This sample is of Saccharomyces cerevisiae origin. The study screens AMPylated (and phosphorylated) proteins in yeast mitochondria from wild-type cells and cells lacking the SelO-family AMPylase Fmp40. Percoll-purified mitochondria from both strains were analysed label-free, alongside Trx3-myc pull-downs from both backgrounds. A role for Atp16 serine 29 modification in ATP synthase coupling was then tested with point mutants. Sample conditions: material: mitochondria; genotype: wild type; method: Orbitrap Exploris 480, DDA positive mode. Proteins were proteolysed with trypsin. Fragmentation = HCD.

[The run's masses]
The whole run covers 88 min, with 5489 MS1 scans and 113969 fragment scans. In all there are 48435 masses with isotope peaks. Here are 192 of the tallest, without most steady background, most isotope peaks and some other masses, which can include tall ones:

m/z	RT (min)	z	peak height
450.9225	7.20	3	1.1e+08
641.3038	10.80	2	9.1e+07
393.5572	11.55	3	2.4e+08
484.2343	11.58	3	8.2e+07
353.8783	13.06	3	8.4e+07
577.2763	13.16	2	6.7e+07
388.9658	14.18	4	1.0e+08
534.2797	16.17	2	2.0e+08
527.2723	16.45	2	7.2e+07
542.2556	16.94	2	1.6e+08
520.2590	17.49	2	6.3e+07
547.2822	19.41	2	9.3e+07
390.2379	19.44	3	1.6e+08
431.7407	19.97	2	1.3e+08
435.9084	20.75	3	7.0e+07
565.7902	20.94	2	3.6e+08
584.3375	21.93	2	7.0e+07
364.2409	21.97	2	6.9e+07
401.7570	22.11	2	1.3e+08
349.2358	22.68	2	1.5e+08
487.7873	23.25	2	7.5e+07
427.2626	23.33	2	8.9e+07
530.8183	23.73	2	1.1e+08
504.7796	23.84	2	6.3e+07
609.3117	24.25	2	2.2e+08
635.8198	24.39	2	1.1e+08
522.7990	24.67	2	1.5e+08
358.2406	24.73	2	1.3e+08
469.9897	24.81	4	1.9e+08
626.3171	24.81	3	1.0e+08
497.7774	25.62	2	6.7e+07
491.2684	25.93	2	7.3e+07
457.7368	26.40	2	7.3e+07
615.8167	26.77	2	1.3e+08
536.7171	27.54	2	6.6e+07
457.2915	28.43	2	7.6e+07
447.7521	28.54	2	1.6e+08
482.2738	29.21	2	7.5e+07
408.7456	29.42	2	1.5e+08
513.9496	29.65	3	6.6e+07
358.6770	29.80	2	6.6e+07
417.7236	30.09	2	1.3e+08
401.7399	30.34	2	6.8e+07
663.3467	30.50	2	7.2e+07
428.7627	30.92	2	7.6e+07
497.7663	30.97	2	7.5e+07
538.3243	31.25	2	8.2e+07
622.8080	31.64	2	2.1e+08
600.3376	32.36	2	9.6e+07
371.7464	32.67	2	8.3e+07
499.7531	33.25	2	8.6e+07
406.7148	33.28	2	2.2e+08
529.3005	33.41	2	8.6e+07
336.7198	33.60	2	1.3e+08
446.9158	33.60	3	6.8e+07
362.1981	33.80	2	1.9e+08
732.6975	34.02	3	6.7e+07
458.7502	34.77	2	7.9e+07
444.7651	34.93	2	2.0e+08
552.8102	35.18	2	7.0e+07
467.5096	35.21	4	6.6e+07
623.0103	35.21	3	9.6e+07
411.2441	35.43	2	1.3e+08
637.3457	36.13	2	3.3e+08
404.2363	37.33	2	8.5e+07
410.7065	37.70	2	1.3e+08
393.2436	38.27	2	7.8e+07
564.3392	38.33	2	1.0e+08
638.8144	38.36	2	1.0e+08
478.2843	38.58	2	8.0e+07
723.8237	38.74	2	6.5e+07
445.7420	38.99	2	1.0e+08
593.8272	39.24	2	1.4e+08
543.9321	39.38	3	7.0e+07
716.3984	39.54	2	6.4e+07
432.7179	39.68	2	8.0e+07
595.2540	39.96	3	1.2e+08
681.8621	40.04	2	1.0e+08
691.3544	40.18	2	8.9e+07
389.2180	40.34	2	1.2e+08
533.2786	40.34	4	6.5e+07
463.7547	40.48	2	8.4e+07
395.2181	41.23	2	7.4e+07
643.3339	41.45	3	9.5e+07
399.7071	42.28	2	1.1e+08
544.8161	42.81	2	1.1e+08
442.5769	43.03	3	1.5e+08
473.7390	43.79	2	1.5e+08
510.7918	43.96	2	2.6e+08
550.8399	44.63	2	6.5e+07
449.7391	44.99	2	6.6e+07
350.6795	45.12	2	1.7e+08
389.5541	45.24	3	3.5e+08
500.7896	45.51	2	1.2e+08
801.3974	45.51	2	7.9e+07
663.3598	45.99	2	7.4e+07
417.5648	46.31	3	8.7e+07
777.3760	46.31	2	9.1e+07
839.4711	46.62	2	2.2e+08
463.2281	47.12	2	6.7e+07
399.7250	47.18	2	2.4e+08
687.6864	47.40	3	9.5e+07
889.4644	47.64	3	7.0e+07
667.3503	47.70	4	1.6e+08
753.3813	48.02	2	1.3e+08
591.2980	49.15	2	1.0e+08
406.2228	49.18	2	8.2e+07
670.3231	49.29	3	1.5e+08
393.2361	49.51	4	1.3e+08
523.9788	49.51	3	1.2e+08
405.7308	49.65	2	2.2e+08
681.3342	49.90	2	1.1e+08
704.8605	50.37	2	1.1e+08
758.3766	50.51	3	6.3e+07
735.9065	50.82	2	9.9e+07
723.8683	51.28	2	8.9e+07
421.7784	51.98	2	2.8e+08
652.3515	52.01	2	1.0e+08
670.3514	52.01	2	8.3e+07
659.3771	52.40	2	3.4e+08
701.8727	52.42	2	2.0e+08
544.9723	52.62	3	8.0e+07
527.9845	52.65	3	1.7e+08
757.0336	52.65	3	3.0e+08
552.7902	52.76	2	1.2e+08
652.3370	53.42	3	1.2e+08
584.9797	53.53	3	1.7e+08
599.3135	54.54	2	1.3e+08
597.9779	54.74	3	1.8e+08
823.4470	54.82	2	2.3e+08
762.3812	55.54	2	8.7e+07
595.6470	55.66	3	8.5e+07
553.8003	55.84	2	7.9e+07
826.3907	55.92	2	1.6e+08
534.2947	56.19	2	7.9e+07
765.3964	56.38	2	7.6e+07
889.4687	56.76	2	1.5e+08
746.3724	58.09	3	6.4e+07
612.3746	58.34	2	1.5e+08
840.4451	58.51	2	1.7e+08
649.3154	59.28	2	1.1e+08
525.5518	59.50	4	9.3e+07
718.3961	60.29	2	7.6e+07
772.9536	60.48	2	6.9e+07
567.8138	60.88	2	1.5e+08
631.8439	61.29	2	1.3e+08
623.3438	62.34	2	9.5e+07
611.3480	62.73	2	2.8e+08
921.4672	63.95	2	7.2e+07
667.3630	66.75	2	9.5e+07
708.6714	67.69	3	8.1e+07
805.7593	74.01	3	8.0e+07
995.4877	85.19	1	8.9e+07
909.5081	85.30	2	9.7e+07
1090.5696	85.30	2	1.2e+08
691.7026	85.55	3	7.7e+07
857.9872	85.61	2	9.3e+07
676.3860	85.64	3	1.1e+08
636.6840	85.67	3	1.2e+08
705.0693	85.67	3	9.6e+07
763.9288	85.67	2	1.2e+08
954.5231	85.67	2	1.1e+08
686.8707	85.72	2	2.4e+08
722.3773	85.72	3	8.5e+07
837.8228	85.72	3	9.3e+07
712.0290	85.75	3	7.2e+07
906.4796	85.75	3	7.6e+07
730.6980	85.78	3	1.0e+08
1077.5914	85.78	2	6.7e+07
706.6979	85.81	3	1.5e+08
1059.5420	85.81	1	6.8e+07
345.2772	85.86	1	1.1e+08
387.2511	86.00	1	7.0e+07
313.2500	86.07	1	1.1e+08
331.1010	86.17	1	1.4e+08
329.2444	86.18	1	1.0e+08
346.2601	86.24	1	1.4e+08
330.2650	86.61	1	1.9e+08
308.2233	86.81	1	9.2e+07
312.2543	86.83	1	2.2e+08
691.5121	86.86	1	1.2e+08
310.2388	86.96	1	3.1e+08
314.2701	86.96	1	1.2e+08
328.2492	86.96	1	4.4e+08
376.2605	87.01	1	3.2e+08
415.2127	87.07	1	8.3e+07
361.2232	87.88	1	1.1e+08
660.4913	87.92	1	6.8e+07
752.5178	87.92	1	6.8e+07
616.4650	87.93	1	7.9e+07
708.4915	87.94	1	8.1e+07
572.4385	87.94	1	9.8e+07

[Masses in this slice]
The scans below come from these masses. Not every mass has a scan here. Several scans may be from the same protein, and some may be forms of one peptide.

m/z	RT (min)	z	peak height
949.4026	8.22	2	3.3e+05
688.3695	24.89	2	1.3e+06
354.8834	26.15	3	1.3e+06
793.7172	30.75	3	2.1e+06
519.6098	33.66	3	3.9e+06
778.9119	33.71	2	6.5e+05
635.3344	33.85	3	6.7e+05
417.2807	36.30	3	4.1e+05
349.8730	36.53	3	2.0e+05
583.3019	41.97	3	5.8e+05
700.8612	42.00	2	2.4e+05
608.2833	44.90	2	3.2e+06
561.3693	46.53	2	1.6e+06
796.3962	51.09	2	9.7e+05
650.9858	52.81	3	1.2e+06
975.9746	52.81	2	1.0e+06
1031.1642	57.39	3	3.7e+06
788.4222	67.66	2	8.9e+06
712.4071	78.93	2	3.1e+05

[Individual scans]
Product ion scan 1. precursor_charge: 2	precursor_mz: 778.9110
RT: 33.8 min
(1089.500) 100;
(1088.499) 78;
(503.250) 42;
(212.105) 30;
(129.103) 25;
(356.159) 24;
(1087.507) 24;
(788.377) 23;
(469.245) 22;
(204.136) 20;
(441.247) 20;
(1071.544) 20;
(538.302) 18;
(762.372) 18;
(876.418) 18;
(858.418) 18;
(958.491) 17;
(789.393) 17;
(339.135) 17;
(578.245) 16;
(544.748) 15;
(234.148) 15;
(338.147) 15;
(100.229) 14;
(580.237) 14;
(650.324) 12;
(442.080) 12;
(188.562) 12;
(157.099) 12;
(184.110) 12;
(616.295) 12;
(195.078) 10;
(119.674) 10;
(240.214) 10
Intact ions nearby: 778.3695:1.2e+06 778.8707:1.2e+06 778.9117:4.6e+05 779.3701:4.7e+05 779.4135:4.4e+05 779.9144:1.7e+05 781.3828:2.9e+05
ID: VGGTTAIVAHFPSN[Deamidated]GK 0.85; alternatively another sequence or form 0.15
Source protein: Protein phosphatase 2C homolog 7, mitochondrial (PTC7, P38797)
Ions assigned: 204.136 is y2, 503.250 is y5, 650.324 is y6, 858.418 is y8, 157.099 is b2, 469.245 is b6-18, 129.103 is a2

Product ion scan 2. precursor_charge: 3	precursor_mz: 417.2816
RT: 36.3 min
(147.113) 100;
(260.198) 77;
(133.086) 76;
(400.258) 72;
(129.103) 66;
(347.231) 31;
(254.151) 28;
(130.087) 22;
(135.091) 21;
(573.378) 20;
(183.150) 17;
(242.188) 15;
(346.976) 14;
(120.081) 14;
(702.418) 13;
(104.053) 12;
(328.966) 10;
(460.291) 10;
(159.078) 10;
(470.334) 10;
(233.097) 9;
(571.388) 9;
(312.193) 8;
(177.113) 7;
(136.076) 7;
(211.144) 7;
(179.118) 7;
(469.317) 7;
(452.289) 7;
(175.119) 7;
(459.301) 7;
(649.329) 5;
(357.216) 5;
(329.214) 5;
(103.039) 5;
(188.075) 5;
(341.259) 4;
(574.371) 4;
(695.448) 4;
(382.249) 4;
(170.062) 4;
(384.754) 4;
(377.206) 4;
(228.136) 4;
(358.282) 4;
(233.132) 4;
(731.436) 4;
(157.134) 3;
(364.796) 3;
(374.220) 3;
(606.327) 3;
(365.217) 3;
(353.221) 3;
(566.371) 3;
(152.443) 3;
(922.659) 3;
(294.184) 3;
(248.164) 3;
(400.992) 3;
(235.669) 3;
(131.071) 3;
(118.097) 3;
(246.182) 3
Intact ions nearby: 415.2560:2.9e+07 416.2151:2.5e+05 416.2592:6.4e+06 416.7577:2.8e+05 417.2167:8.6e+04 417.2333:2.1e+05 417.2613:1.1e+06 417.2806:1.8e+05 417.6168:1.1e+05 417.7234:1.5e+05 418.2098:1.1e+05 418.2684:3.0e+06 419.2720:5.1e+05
ID: KLVQPITPIIK 0.99
Source protein: Cytochrome c oxidase assembly protein COX18, mitochondrial (COX18, P53239)
Ions assigned: 147.113 is y1, 260.198 is y2, 470.334 is y4, 235.669 is y4^2+, 571.388 is y5, 242.188 is b2, 341.259 is b3, 469.317 is b4, 566.371 is b5, 129.103 is y1-18, 130.087 is y1-17, 452.289 is b4-17, 382.249 is b7-17^2+, 294.184 is int(PIT-18), 312.193 is int(PIT)

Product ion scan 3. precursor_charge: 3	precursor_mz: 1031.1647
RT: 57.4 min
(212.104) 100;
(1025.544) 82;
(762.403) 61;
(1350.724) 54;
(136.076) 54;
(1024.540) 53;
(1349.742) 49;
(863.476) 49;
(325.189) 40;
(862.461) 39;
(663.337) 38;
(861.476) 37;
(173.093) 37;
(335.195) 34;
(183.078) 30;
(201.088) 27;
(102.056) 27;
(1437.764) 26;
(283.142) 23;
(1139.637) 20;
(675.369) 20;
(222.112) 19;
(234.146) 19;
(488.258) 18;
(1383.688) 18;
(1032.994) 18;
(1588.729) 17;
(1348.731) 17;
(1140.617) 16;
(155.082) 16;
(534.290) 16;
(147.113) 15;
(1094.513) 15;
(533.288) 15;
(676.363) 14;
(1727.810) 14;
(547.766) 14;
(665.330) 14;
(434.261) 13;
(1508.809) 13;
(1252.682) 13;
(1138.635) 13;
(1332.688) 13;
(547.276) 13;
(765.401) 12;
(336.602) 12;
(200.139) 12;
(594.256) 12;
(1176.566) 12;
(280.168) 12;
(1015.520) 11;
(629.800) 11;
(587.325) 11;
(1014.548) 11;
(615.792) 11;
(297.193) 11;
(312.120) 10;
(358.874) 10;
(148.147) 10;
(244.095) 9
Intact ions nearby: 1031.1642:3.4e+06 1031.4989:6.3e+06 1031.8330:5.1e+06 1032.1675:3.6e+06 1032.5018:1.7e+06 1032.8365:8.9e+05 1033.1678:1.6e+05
ID: EAEPNAIHPFSDNYASPNIYVVNDVTSK 0.90
Source protein: Large ribosomal subunit protein mL50 (MRPL13, Q02204)
Ions assigned: 147.113 is y1, 234.146 is y2, 335.195 is y3, 434.261 is y4, 663.337 is y6, 762.403 is y7, 861.476 is y8, 1024.540 is y9, 1348.731 is y12, 201.088 is b2, 183.078 is b2-18, 312.120 is b3-18, 594.256 is b6-18, 102.056 is a1, 173.093 is a2, 283.142 is int(PNA), 325.189 is int(PNI), 533.288 is int(PNAIH), 587.325 is int(PNIYV), 136.076 is immonium Y

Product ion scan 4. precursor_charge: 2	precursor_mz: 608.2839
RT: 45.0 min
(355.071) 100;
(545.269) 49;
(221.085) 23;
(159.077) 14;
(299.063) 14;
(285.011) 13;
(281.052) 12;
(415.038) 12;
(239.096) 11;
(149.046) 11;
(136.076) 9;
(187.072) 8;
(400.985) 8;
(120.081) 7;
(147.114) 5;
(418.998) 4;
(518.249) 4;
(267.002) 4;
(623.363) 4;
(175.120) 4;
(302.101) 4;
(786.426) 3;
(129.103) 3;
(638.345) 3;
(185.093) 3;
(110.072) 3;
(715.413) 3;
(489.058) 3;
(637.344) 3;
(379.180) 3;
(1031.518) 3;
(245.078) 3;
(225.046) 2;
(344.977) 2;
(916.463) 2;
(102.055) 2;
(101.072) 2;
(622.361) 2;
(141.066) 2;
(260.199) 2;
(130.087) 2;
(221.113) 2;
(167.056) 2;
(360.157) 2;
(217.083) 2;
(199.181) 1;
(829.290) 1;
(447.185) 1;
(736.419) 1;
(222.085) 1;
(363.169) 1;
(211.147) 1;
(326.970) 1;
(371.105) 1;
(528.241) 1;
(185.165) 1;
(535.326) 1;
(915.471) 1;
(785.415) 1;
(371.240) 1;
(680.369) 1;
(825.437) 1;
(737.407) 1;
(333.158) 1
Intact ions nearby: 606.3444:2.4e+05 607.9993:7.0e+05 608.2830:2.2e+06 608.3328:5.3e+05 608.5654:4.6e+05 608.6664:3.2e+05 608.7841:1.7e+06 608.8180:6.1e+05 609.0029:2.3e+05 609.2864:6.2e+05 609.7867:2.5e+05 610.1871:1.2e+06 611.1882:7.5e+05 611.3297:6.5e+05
ID: DADEYSFQLK 0.90
Source protein: Protein phosphatase 2C homolog 7, mitochondrial (PTC7, P38797)
Ions assigned: 147.114 is y1, 260.199 is y2, 535.326 is y4, 622.361 is y5, 785.415 is y6, 187.072 is b2, 302.101 is b3, 129.103 is y1-18, 130.087 is y1-17, 159.077 is a2, 101.072 is immonium Q, 102.055 is immonium E, 120.081 is immonium F, 136.076 is immonium Y

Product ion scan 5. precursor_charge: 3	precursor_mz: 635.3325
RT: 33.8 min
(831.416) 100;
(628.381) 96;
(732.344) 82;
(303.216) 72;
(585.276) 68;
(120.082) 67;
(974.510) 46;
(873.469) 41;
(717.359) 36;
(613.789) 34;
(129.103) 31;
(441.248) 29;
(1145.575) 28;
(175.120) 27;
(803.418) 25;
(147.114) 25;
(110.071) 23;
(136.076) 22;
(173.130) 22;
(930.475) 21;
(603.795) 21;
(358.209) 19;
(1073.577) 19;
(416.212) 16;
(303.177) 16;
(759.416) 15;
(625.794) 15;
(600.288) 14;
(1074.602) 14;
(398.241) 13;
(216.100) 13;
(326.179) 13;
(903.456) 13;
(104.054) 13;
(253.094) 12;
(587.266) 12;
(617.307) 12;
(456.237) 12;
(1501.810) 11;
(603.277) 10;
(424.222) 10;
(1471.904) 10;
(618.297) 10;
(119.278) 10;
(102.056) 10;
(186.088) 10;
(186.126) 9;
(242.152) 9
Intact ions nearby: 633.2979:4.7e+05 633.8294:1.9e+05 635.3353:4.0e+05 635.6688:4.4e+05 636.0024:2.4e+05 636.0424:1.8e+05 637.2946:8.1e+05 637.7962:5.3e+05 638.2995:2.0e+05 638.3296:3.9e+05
ID: RANNEFVVTNMPLDKR 0.99
Source protein: Uncharacterized protein YBL059W (YBL059W, P34224)
Ions assigned: 175.120 is y1, 303.216 is y2, 628.381 is y5, 759.416 is y6, 873.469 is y7, 974.510 is y8, 1073.577 is y9, 456.237 is b4, 585.276 is b5, 732.344 is b6, 831.416 is b7, 416.212 is b7^2+, 930.475 is b8, 1145.575 is b10, 803.418 is a7, 186.088 is int(AN), 216.100 is int(TN), 102.056 is immonium E, 104.054 is immonium M, 120.082 is immonium F

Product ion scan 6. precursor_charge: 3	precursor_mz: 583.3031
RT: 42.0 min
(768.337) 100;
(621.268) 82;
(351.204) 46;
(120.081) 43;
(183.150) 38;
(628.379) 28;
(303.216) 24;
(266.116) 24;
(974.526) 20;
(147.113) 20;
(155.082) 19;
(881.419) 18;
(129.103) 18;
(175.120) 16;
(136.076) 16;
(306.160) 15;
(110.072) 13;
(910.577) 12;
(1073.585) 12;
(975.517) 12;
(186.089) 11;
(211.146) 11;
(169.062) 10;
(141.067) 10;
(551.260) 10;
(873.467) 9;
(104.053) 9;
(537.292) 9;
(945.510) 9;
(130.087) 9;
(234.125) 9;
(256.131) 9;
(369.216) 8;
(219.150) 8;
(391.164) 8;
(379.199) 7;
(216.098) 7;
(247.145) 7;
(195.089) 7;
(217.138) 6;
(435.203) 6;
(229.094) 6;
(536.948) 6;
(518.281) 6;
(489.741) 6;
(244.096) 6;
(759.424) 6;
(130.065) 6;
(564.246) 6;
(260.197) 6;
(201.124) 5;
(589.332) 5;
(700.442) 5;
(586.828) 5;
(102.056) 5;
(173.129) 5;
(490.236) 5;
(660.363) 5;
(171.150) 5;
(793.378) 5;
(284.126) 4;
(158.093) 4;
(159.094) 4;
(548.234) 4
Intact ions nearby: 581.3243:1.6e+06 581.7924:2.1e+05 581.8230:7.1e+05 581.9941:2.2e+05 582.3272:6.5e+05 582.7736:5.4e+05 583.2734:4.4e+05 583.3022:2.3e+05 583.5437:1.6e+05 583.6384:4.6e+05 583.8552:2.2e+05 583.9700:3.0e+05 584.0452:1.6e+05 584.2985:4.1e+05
Relative to scan 5, this peptide measures about 156.09 Da lighter. Recurring here: that scan's y1, y2, y5, y6, y7, y8 and y9.
ID: ANNEFVVTNMPLDKR 0.99
Source protein: Uncharacterized protein YBL059W (YBL059W, P34224)
Ions assigned: 175.120 is y1, 303.216 is y2, 628.379 is y5, 759.424 is y6, 873.467 is y7, 974.526 is y8, 1073.585 is y9, 537.292 is y9^2+, 586.828 is y10^2+, 660.363 is y11^2+, 186.089 is b2, 169.062 is b2-17, 158.093 is a2, 391.164 is int(NEF), 490.236 is int(NEFV), 102.056 is immonium E, 104.053 is immonium M, 120.081 is immonium F

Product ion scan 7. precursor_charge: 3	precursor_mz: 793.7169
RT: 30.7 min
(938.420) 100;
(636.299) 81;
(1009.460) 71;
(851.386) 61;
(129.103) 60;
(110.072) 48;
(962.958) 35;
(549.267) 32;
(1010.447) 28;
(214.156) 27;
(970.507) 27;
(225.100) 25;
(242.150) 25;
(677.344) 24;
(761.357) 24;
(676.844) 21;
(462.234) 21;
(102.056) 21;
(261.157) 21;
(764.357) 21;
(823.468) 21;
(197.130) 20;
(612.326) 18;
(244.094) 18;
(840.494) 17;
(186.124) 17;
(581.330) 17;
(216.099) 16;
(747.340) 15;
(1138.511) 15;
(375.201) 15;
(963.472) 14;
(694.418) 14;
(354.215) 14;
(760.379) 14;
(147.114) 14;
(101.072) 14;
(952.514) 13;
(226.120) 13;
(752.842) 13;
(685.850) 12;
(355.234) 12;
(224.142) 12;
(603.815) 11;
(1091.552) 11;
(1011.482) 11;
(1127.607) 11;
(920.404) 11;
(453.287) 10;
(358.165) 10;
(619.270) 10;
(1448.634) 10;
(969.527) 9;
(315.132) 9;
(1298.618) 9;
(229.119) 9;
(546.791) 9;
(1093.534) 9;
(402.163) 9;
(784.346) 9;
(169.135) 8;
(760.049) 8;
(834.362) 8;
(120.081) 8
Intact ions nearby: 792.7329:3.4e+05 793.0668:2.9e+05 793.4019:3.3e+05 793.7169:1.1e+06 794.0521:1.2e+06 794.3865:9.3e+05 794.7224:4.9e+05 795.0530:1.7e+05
ID: QLIKDIEEGTNEASSQSSSNNK 0.99
Source protein: Large ribosomal subunit protein mL50 (MRPL13, Q02204)
Ions assigned: 147.114 is y1, 261.157 is y2, 375.201 is y3, 462.234 is y4, 549.267 is y5, 636.299 is y6, 764.357 is y7, 851.386 is y8, 938.420 is y9, 1009.460 is y10, 1138.511 is y11, 242.150 is b2, 355.234 is b3, 840.494 is b7, 969.527 is b8, 1127.607 is b10, 685.850 is b12^2+, 129.103 is y1-18, 619.270 is y6-17, 747.340 is y7-17, 834.362 is y8-17, 920.404 is y9-18, 224.142 is b2-18, 581.330 is b5-17, 694.418 is b6-17, 823.468 is b7-17, 952.514 is b8-17, 612.326 is b11-18^2+, 676.844 is b12-18^2+, 677.344 is b12-17^2+, 101.072 is a1, 214.156 is a2, 216.099 is int(TN), 229.119 is int(DI), 244.094 is int(NE), 315.132 is int(NEA), 358.165 is int(DIE), 402.163 is int(EGTN), 102.056 is immonium E

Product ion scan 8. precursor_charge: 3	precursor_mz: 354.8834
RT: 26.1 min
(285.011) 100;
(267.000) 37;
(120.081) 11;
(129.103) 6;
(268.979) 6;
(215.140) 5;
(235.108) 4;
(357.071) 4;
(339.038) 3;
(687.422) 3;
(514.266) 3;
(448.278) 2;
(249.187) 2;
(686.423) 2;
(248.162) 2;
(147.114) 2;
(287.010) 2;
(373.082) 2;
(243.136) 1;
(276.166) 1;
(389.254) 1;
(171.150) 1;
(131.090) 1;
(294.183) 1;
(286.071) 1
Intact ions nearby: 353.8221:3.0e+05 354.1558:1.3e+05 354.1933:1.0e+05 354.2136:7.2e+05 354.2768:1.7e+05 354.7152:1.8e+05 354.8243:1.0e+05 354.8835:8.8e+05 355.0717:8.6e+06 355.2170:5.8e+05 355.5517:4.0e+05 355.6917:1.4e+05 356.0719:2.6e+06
ID: KFAQVIGATK 0.60; alternatively another sequence or form 0.40
Source protein: Xylulose kinase (XKS1, P42826), if the peptide is right
Ions assigned: 147.114 is y1, 248.162 is y2, 276.166 is b2, 687.422 is b6, 129.103 is y1-18, 120.081 is immonium F

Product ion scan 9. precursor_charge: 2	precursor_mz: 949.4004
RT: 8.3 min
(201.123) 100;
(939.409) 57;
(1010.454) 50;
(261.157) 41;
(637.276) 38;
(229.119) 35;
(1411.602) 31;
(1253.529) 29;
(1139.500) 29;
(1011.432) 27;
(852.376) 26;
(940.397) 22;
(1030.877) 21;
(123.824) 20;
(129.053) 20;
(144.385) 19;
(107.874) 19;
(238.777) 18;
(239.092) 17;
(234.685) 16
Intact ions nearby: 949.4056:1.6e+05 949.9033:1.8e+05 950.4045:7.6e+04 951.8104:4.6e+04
ID: DIEEGTNEASSQSSSN[Deamidated]NK 0.90; alternatively DIEEGTNEASSQSSSNN[Deamidated]K 0.05
Localization is not certain.
Source protein: Large ribosomal subunit protein mL50 (MRPL13, Q02204)
Ions assigned (best match): 261.157 is y2, 637.276 is y6, 852.376 is y8, 939.409 is y9, 1010.454 is y10, 1139.500 is y11, 1253.529 is y12, 1411.602 is y14, 229.119 is b2, 201.123 is a2, 940.397 is precursor-18^2+

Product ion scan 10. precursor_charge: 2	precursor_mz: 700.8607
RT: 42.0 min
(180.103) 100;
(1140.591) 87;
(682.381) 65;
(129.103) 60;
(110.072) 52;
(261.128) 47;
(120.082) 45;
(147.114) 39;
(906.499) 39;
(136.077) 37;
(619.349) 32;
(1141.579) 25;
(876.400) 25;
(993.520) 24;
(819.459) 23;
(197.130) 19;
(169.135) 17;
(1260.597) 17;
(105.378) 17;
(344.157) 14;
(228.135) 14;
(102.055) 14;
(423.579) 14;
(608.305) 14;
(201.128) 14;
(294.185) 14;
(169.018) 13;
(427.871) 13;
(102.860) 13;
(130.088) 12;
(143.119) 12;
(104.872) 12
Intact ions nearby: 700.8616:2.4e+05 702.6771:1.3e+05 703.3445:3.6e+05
ID: LM[Oxidation]FSSSLSSQGIK 0.99
Source protein: Cytochrome c oxidase assembly protein COX18, mitochondrial (COX18, P53239)
Ions assigned: 147.114 is y1, 619.349 is y6, 819.459 is y8, 906.499 is y9, 993.520 is y10, 1140.591 is y11, 261.128 is b2, 129.103 is y1-18, 130.088 is y1-17, 197.130 is b2-64, 120.082 is immonium F

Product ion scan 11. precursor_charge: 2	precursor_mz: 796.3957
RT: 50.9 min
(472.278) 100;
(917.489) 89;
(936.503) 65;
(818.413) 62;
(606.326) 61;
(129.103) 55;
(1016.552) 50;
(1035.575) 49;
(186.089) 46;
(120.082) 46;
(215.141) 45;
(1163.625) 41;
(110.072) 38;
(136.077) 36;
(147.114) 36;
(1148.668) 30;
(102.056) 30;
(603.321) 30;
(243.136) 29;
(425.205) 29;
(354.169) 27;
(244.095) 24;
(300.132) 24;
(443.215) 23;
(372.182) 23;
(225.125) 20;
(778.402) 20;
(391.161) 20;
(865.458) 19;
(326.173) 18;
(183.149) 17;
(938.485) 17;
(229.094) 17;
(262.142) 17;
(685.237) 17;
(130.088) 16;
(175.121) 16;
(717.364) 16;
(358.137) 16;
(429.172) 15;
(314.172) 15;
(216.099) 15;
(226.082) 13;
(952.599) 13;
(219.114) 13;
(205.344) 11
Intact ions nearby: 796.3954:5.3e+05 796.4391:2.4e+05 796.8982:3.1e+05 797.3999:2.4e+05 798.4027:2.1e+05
Relative to scan 6, this peptide measures about 156.11 Da lighter. Recurring here: that scan's b2. Shifted by that mass: that scan's y5 to 472.278 (y4 here), y6 to 603.321 (y5 here), y7 to 717.364 (y6 here), y8 to 818.413 (y7 here), y9 to 917.489 (y8 here).
ID: ANNEFVVTNMPLDK 0.99
Source protein: Uncharacterized protein YBL059W (YBL059W, P34224)
Ions assigned: 147.114 is y1, 262.142 is y2, 472.278 is y4, 603.321 is y5, 717.364 is y6, 818.413 is y7, 917.489 is y8, 1016.552 is y9, 1163.625 is y10, 186.089 is b2, 300.132 is b3, 429.172 is b4, 129.103 is y1-18, 130.088 is y1-17, 216.099 is int(TN), 226.082 is int(NE-18), 229.094 is int(NN), 244.095 is int(NE), 326.173 is int(PLD), 358.137 is int(NNE), 391.161 is int(NEF), 102.056 is immonium E, 120.082 is immonium F

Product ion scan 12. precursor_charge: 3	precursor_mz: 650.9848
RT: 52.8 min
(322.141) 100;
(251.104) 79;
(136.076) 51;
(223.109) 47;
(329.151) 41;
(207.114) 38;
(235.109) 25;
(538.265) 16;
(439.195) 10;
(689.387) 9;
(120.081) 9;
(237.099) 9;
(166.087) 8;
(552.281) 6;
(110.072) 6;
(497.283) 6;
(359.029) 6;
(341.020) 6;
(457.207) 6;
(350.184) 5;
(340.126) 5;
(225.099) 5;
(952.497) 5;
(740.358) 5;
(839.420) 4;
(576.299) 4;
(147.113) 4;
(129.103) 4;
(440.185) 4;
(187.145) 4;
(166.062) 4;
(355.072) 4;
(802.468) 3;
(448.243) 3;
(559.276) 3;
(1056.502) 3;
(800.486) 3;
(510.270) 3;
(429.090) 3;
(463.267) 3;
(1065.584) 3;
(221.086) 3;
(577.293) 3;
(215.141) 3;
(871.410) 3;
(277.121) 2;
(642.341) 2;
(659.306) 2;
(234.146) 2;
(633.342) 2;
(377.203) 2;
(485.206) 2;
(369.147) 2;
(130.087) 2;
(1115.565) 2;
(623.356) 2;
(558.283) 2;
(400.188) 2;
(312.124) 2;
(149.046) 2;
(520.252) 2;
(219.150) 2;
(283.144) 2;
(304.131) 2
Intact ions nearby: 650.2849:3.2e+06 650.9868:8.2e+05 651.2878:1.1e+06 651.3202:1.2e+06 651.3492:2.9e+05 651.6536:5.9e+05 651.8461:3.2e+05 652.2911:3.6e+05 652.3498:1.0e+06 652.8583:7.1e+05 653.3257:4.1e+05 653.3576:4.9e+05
ID: ITSDNQLDDM[Oxidation]ILQATEK 0.90
Source protein: Large ribosomal subunit protein mL50 (MRPL13, Q02204)
Ions assigned: 147.113 is y1, 377.203 is y3, 448.243 is y4, 576.299 is y5, 689.387 is y6, 802.468 is y7, 215.141 is b2, 659.306 is b6, 129.103 is y1-18, 130.087 is y1-17, 558.283 is y5-18, 559.276 is y5-17, 1115.565 is y10-64, 187.145 is a2

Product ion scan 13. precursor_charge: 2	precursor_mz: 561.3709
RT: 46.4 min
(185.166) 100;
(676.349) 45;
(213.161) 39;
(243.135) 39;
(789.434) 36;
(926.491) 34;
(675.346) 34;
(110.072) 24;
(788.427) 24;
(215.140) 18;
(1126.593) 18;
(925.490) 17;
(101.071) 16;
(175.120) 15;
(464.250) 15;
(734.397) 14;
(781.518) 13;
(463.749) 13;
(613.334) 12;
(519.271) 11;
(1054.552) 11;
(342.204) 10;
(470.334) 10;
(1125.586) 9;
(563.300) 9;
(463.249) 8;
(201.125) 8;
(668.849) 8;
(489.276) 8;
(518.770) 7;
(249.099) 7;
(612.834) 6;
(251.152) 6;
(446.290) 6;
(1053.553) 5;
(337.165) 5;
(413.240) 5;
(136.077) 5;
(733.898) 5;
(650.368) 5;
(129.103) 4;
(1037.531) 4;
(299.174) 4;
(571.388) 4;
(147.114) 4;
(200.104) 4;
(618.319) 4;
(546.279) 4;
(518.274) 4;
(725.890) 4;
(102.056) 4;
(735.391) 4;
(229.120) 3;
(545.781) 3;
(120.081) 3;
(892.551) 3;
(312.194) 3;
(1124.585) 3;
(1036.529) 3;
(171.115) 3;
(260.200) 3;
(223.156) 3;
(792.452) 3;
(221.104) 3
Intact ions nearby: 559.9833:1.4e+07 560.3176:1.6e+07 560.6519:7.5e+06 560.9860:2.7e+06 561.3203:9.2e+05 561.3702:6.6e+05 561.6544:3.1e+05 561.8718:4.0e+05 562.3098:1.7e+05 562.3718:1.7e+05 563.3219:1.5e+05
Compared with scan 2, the neutral mass is about 128.10 Da lighter. Recurring here: that scan's y1, y2, y4 and y5. Shifted by that mass: scan 2's b3 to 213.161 (b2 here).
ID: LVQPITPIIK 0.99
Source protein: Cytochrome c oxidase assembly protein COX18, mitochondrial (COX18, P53239)
Ions assigned: 147.114 is y1, 260.200 is y2, 470.334 is y4, 571.388 is y5, 781.518 is y7, 213.161 is b2, 129.103 is y1-18, 892.551 is y8-17, 446.290 is y8-18^2+, 185.166 is a2, 312.194 is int(PIT), 101.071 is immonium Q

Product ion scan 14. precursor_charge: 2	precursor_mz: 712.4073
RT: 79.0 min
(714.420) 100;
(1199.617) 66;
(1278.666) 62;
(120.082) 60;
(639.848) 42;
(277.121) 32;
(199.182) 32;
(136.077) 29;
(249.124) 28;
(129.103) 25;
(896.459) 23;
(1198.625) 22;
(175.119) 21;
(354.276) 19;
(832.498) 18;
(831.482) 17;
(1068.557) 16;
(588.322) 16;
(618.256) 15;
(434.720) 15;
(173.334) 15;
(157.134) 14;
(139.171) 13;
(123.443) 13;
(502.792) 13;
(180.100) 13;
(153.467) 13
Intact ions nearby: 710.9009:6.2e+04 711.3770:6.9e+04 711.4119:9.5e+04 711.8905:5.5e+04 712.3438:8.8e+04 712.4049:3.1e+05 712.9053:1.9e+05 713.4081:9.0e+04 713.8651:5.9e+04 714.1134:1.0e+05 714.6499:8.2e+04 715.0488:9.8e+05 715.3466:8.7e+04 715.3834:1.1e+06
ID: no peptide assigned

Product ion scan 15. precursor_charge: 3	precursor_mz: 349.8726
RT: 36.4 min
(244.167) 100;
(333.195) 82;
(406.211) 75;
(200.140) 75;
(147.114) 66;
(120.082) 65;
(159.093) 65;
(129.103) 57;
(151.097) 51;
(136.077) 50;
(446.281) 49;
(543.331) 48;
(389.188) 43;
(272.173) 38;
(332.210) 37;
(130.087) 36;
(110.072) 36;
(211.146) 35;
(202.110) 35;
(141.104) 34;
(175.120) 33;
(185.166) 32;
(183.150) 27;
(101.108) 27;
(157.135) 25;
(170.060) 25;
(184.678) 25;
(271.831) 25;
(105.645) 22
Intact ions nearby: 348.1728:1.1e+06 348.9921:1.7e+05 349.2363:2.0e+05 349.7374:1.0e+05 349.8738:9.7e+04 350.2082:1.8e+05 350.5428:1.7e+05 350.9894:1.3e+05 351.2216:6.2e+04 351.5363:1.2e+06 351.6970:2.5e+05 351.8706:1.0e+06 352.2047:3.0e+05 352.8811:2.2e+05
ID: KYNVPLWK 0.99
Source protein: Cytochrome c oxidase assembly protein COX18, mitochondrial (COX18, P53239)
Ions assigned: 147.114 is y1, 333.195 is y2, 446.281 is y3, 543.331 is y4, 272.173 is y4^2+, 406.211 is b3, 129.103 is y1-18, 130.087 is y1-17, 389.188 is b3-17, 101.108 is a1, 183.150 is int(PL-28), 211.146 is int(PL), 136.077 is immonium Y, 159.093 is immonium W

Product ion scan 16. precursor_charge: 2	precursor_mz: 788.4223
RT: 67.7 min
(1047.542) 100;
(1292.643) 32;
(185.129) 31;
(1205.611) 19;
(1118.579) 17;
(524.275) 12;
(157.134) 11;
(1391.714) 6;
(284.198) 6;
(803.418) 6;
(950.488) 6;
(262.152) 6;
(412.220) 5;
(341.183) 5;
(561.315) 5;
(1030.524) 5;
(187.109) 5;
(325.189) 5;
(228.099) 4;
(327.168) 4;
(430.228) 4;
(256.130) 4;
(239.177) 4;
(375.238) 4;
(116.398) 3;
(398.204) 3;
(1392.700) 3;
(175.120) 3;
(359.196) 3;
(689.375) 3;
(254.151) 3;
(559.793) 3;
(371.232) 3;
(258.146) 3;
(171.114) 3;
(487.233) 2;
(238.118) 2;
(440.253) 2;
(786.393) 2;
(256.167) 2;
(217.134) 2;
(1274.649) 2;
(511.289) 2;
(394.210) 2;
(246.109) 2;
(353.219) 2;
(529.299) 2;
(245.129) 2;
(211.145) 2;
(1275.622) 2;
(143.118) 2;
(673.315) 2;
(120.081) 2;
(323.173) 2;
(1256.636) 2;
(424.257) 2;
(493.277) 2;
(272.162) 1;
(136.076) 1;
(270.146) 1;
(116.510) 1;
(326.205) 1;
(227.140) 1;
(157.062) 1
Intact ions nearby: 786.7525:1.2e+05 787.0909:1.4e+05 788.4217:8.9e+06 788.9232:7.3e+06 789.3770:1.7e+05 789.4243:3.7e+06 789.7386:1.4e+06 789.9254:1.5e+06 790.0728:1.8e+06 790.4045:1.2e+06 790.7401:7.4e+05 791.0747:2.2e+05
ID: LAVSSAPFNQWLSR 0.99
Source protein: Large ribosomal subunit protein mL50 (MRPL13, Q02204)
Ions assigned: 175.120 is y1, 262.152 is y2, 375.238 is y3, 561.315 is y4, 689.375 is y5, 803.418 is y6, 950.488 is y7, 1047.542 is y8, 524.275 is y8^2+, 1118.579 is y9, 559.793 is y9^2+, 1205.611 is y10, 1292.643 is y11, 1391.714 is y12, 185.129 is b2, 284.198 is b3, 371.232 is b4, 529.299 is b6, 786.393 is y6-17, 1030.524 is y8-17, 1275.622 is y11-17, 353.219 is b4-18, 440.253 is b5-18, 511.289 is b6-18, 157.134 is a2, 143.118 is int(AV-28), 171.114 is int(AV), 187.109 is int(VS), 217.134 is int(PF-28), 228.099 is int(SSA-18), 238.118 is int(SAP-18), 245.129 is int(PF), 246.109 is int(SSA), 256.130 is int(SAP), 258.146 is int(AVS), 487.233 is int(PFNQ), 673.315 is int(PFNQW), 120.081 is immonium F

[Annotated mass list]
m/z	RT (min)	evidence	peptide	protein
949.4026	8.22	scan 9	DIEEGTNEASSQSSSN[Deamidated]NK (site uncertain)	MRPL13
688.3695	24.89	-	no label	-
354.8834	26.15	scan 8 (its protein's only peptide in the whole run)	KFAQVIGATK (uncertain)	XKS1, if the peptide is right (rests on one peptide)
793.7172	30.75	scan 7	QLIKDIEEGTNEASSQSSSNNK	MRPL13
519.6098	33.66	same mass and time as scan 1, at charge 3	VGGTTAIVAHFPSN[Deamidated]GK	PTC7
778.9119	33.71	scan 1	VGGTTAIVAHFPSN[Deamidated]GK	PTC7
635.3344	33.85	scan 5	RANNEFVVTNMPLDKR	YBL059W
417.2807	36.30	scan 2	KLVQPITPIIK	COX18
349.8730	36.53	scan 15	KYNVPLWK	COX18
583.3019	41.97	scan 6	ANNEFVVTNMPLDKR	YBL059W
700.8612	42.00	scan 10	LM[Oxidation]FSSSLSSQGIK	COX18
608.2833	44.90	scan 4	DADEYSFQLK	PTC7
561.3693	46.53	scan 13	LVQPITPIIK	COX18
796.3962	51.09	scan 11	ANNEFVVTNMPLDK	YBL059W
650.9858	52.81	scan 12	ITSDNQLDDM[Oxidation]ILQATEK	MRPL13
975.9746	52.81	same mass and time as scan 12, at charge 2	ITSDNQLDDM[Oxidation]ILQATEK	MRPL13
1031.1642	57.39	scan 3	EAEPNAIHPFSDNYASPNIYVVNDVTSK	MRPL13
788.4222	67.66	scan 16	LAVSSAPFNQWLSR	MRPL13
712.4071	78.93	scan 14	no label	-

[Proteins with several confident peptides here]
- Scans 1 and 4: 2 peptides of Protein phosphatase 2C homolog 7, mitochondrial (PTC7, P38797). These scans cover residues 170-185 and 246-255 of its 343 residues.
- Scans 2, 10, 13 and 15: 4 peptides of Cytochrome c oxidase assembly protein COX18, mitochondrial (COX18, P53239). These scans cover residues 91-101, 158-165 and 240-252 of its 316 residues.
- Scans 3, 7, 9, 12 and 16: 5 peptides of Large ribosomal subunit protein mL50 (MRPL13, Q02204). These scans cover residues 60-81, 107-120, 123-139 and 206-233 of its 264 residues.
- Scans 5, 6 and 11: 3 peptides of Uncharacterized protein YBL059W (YBL059W, P34224). These scans cover residues 160-175 of its 193 residues.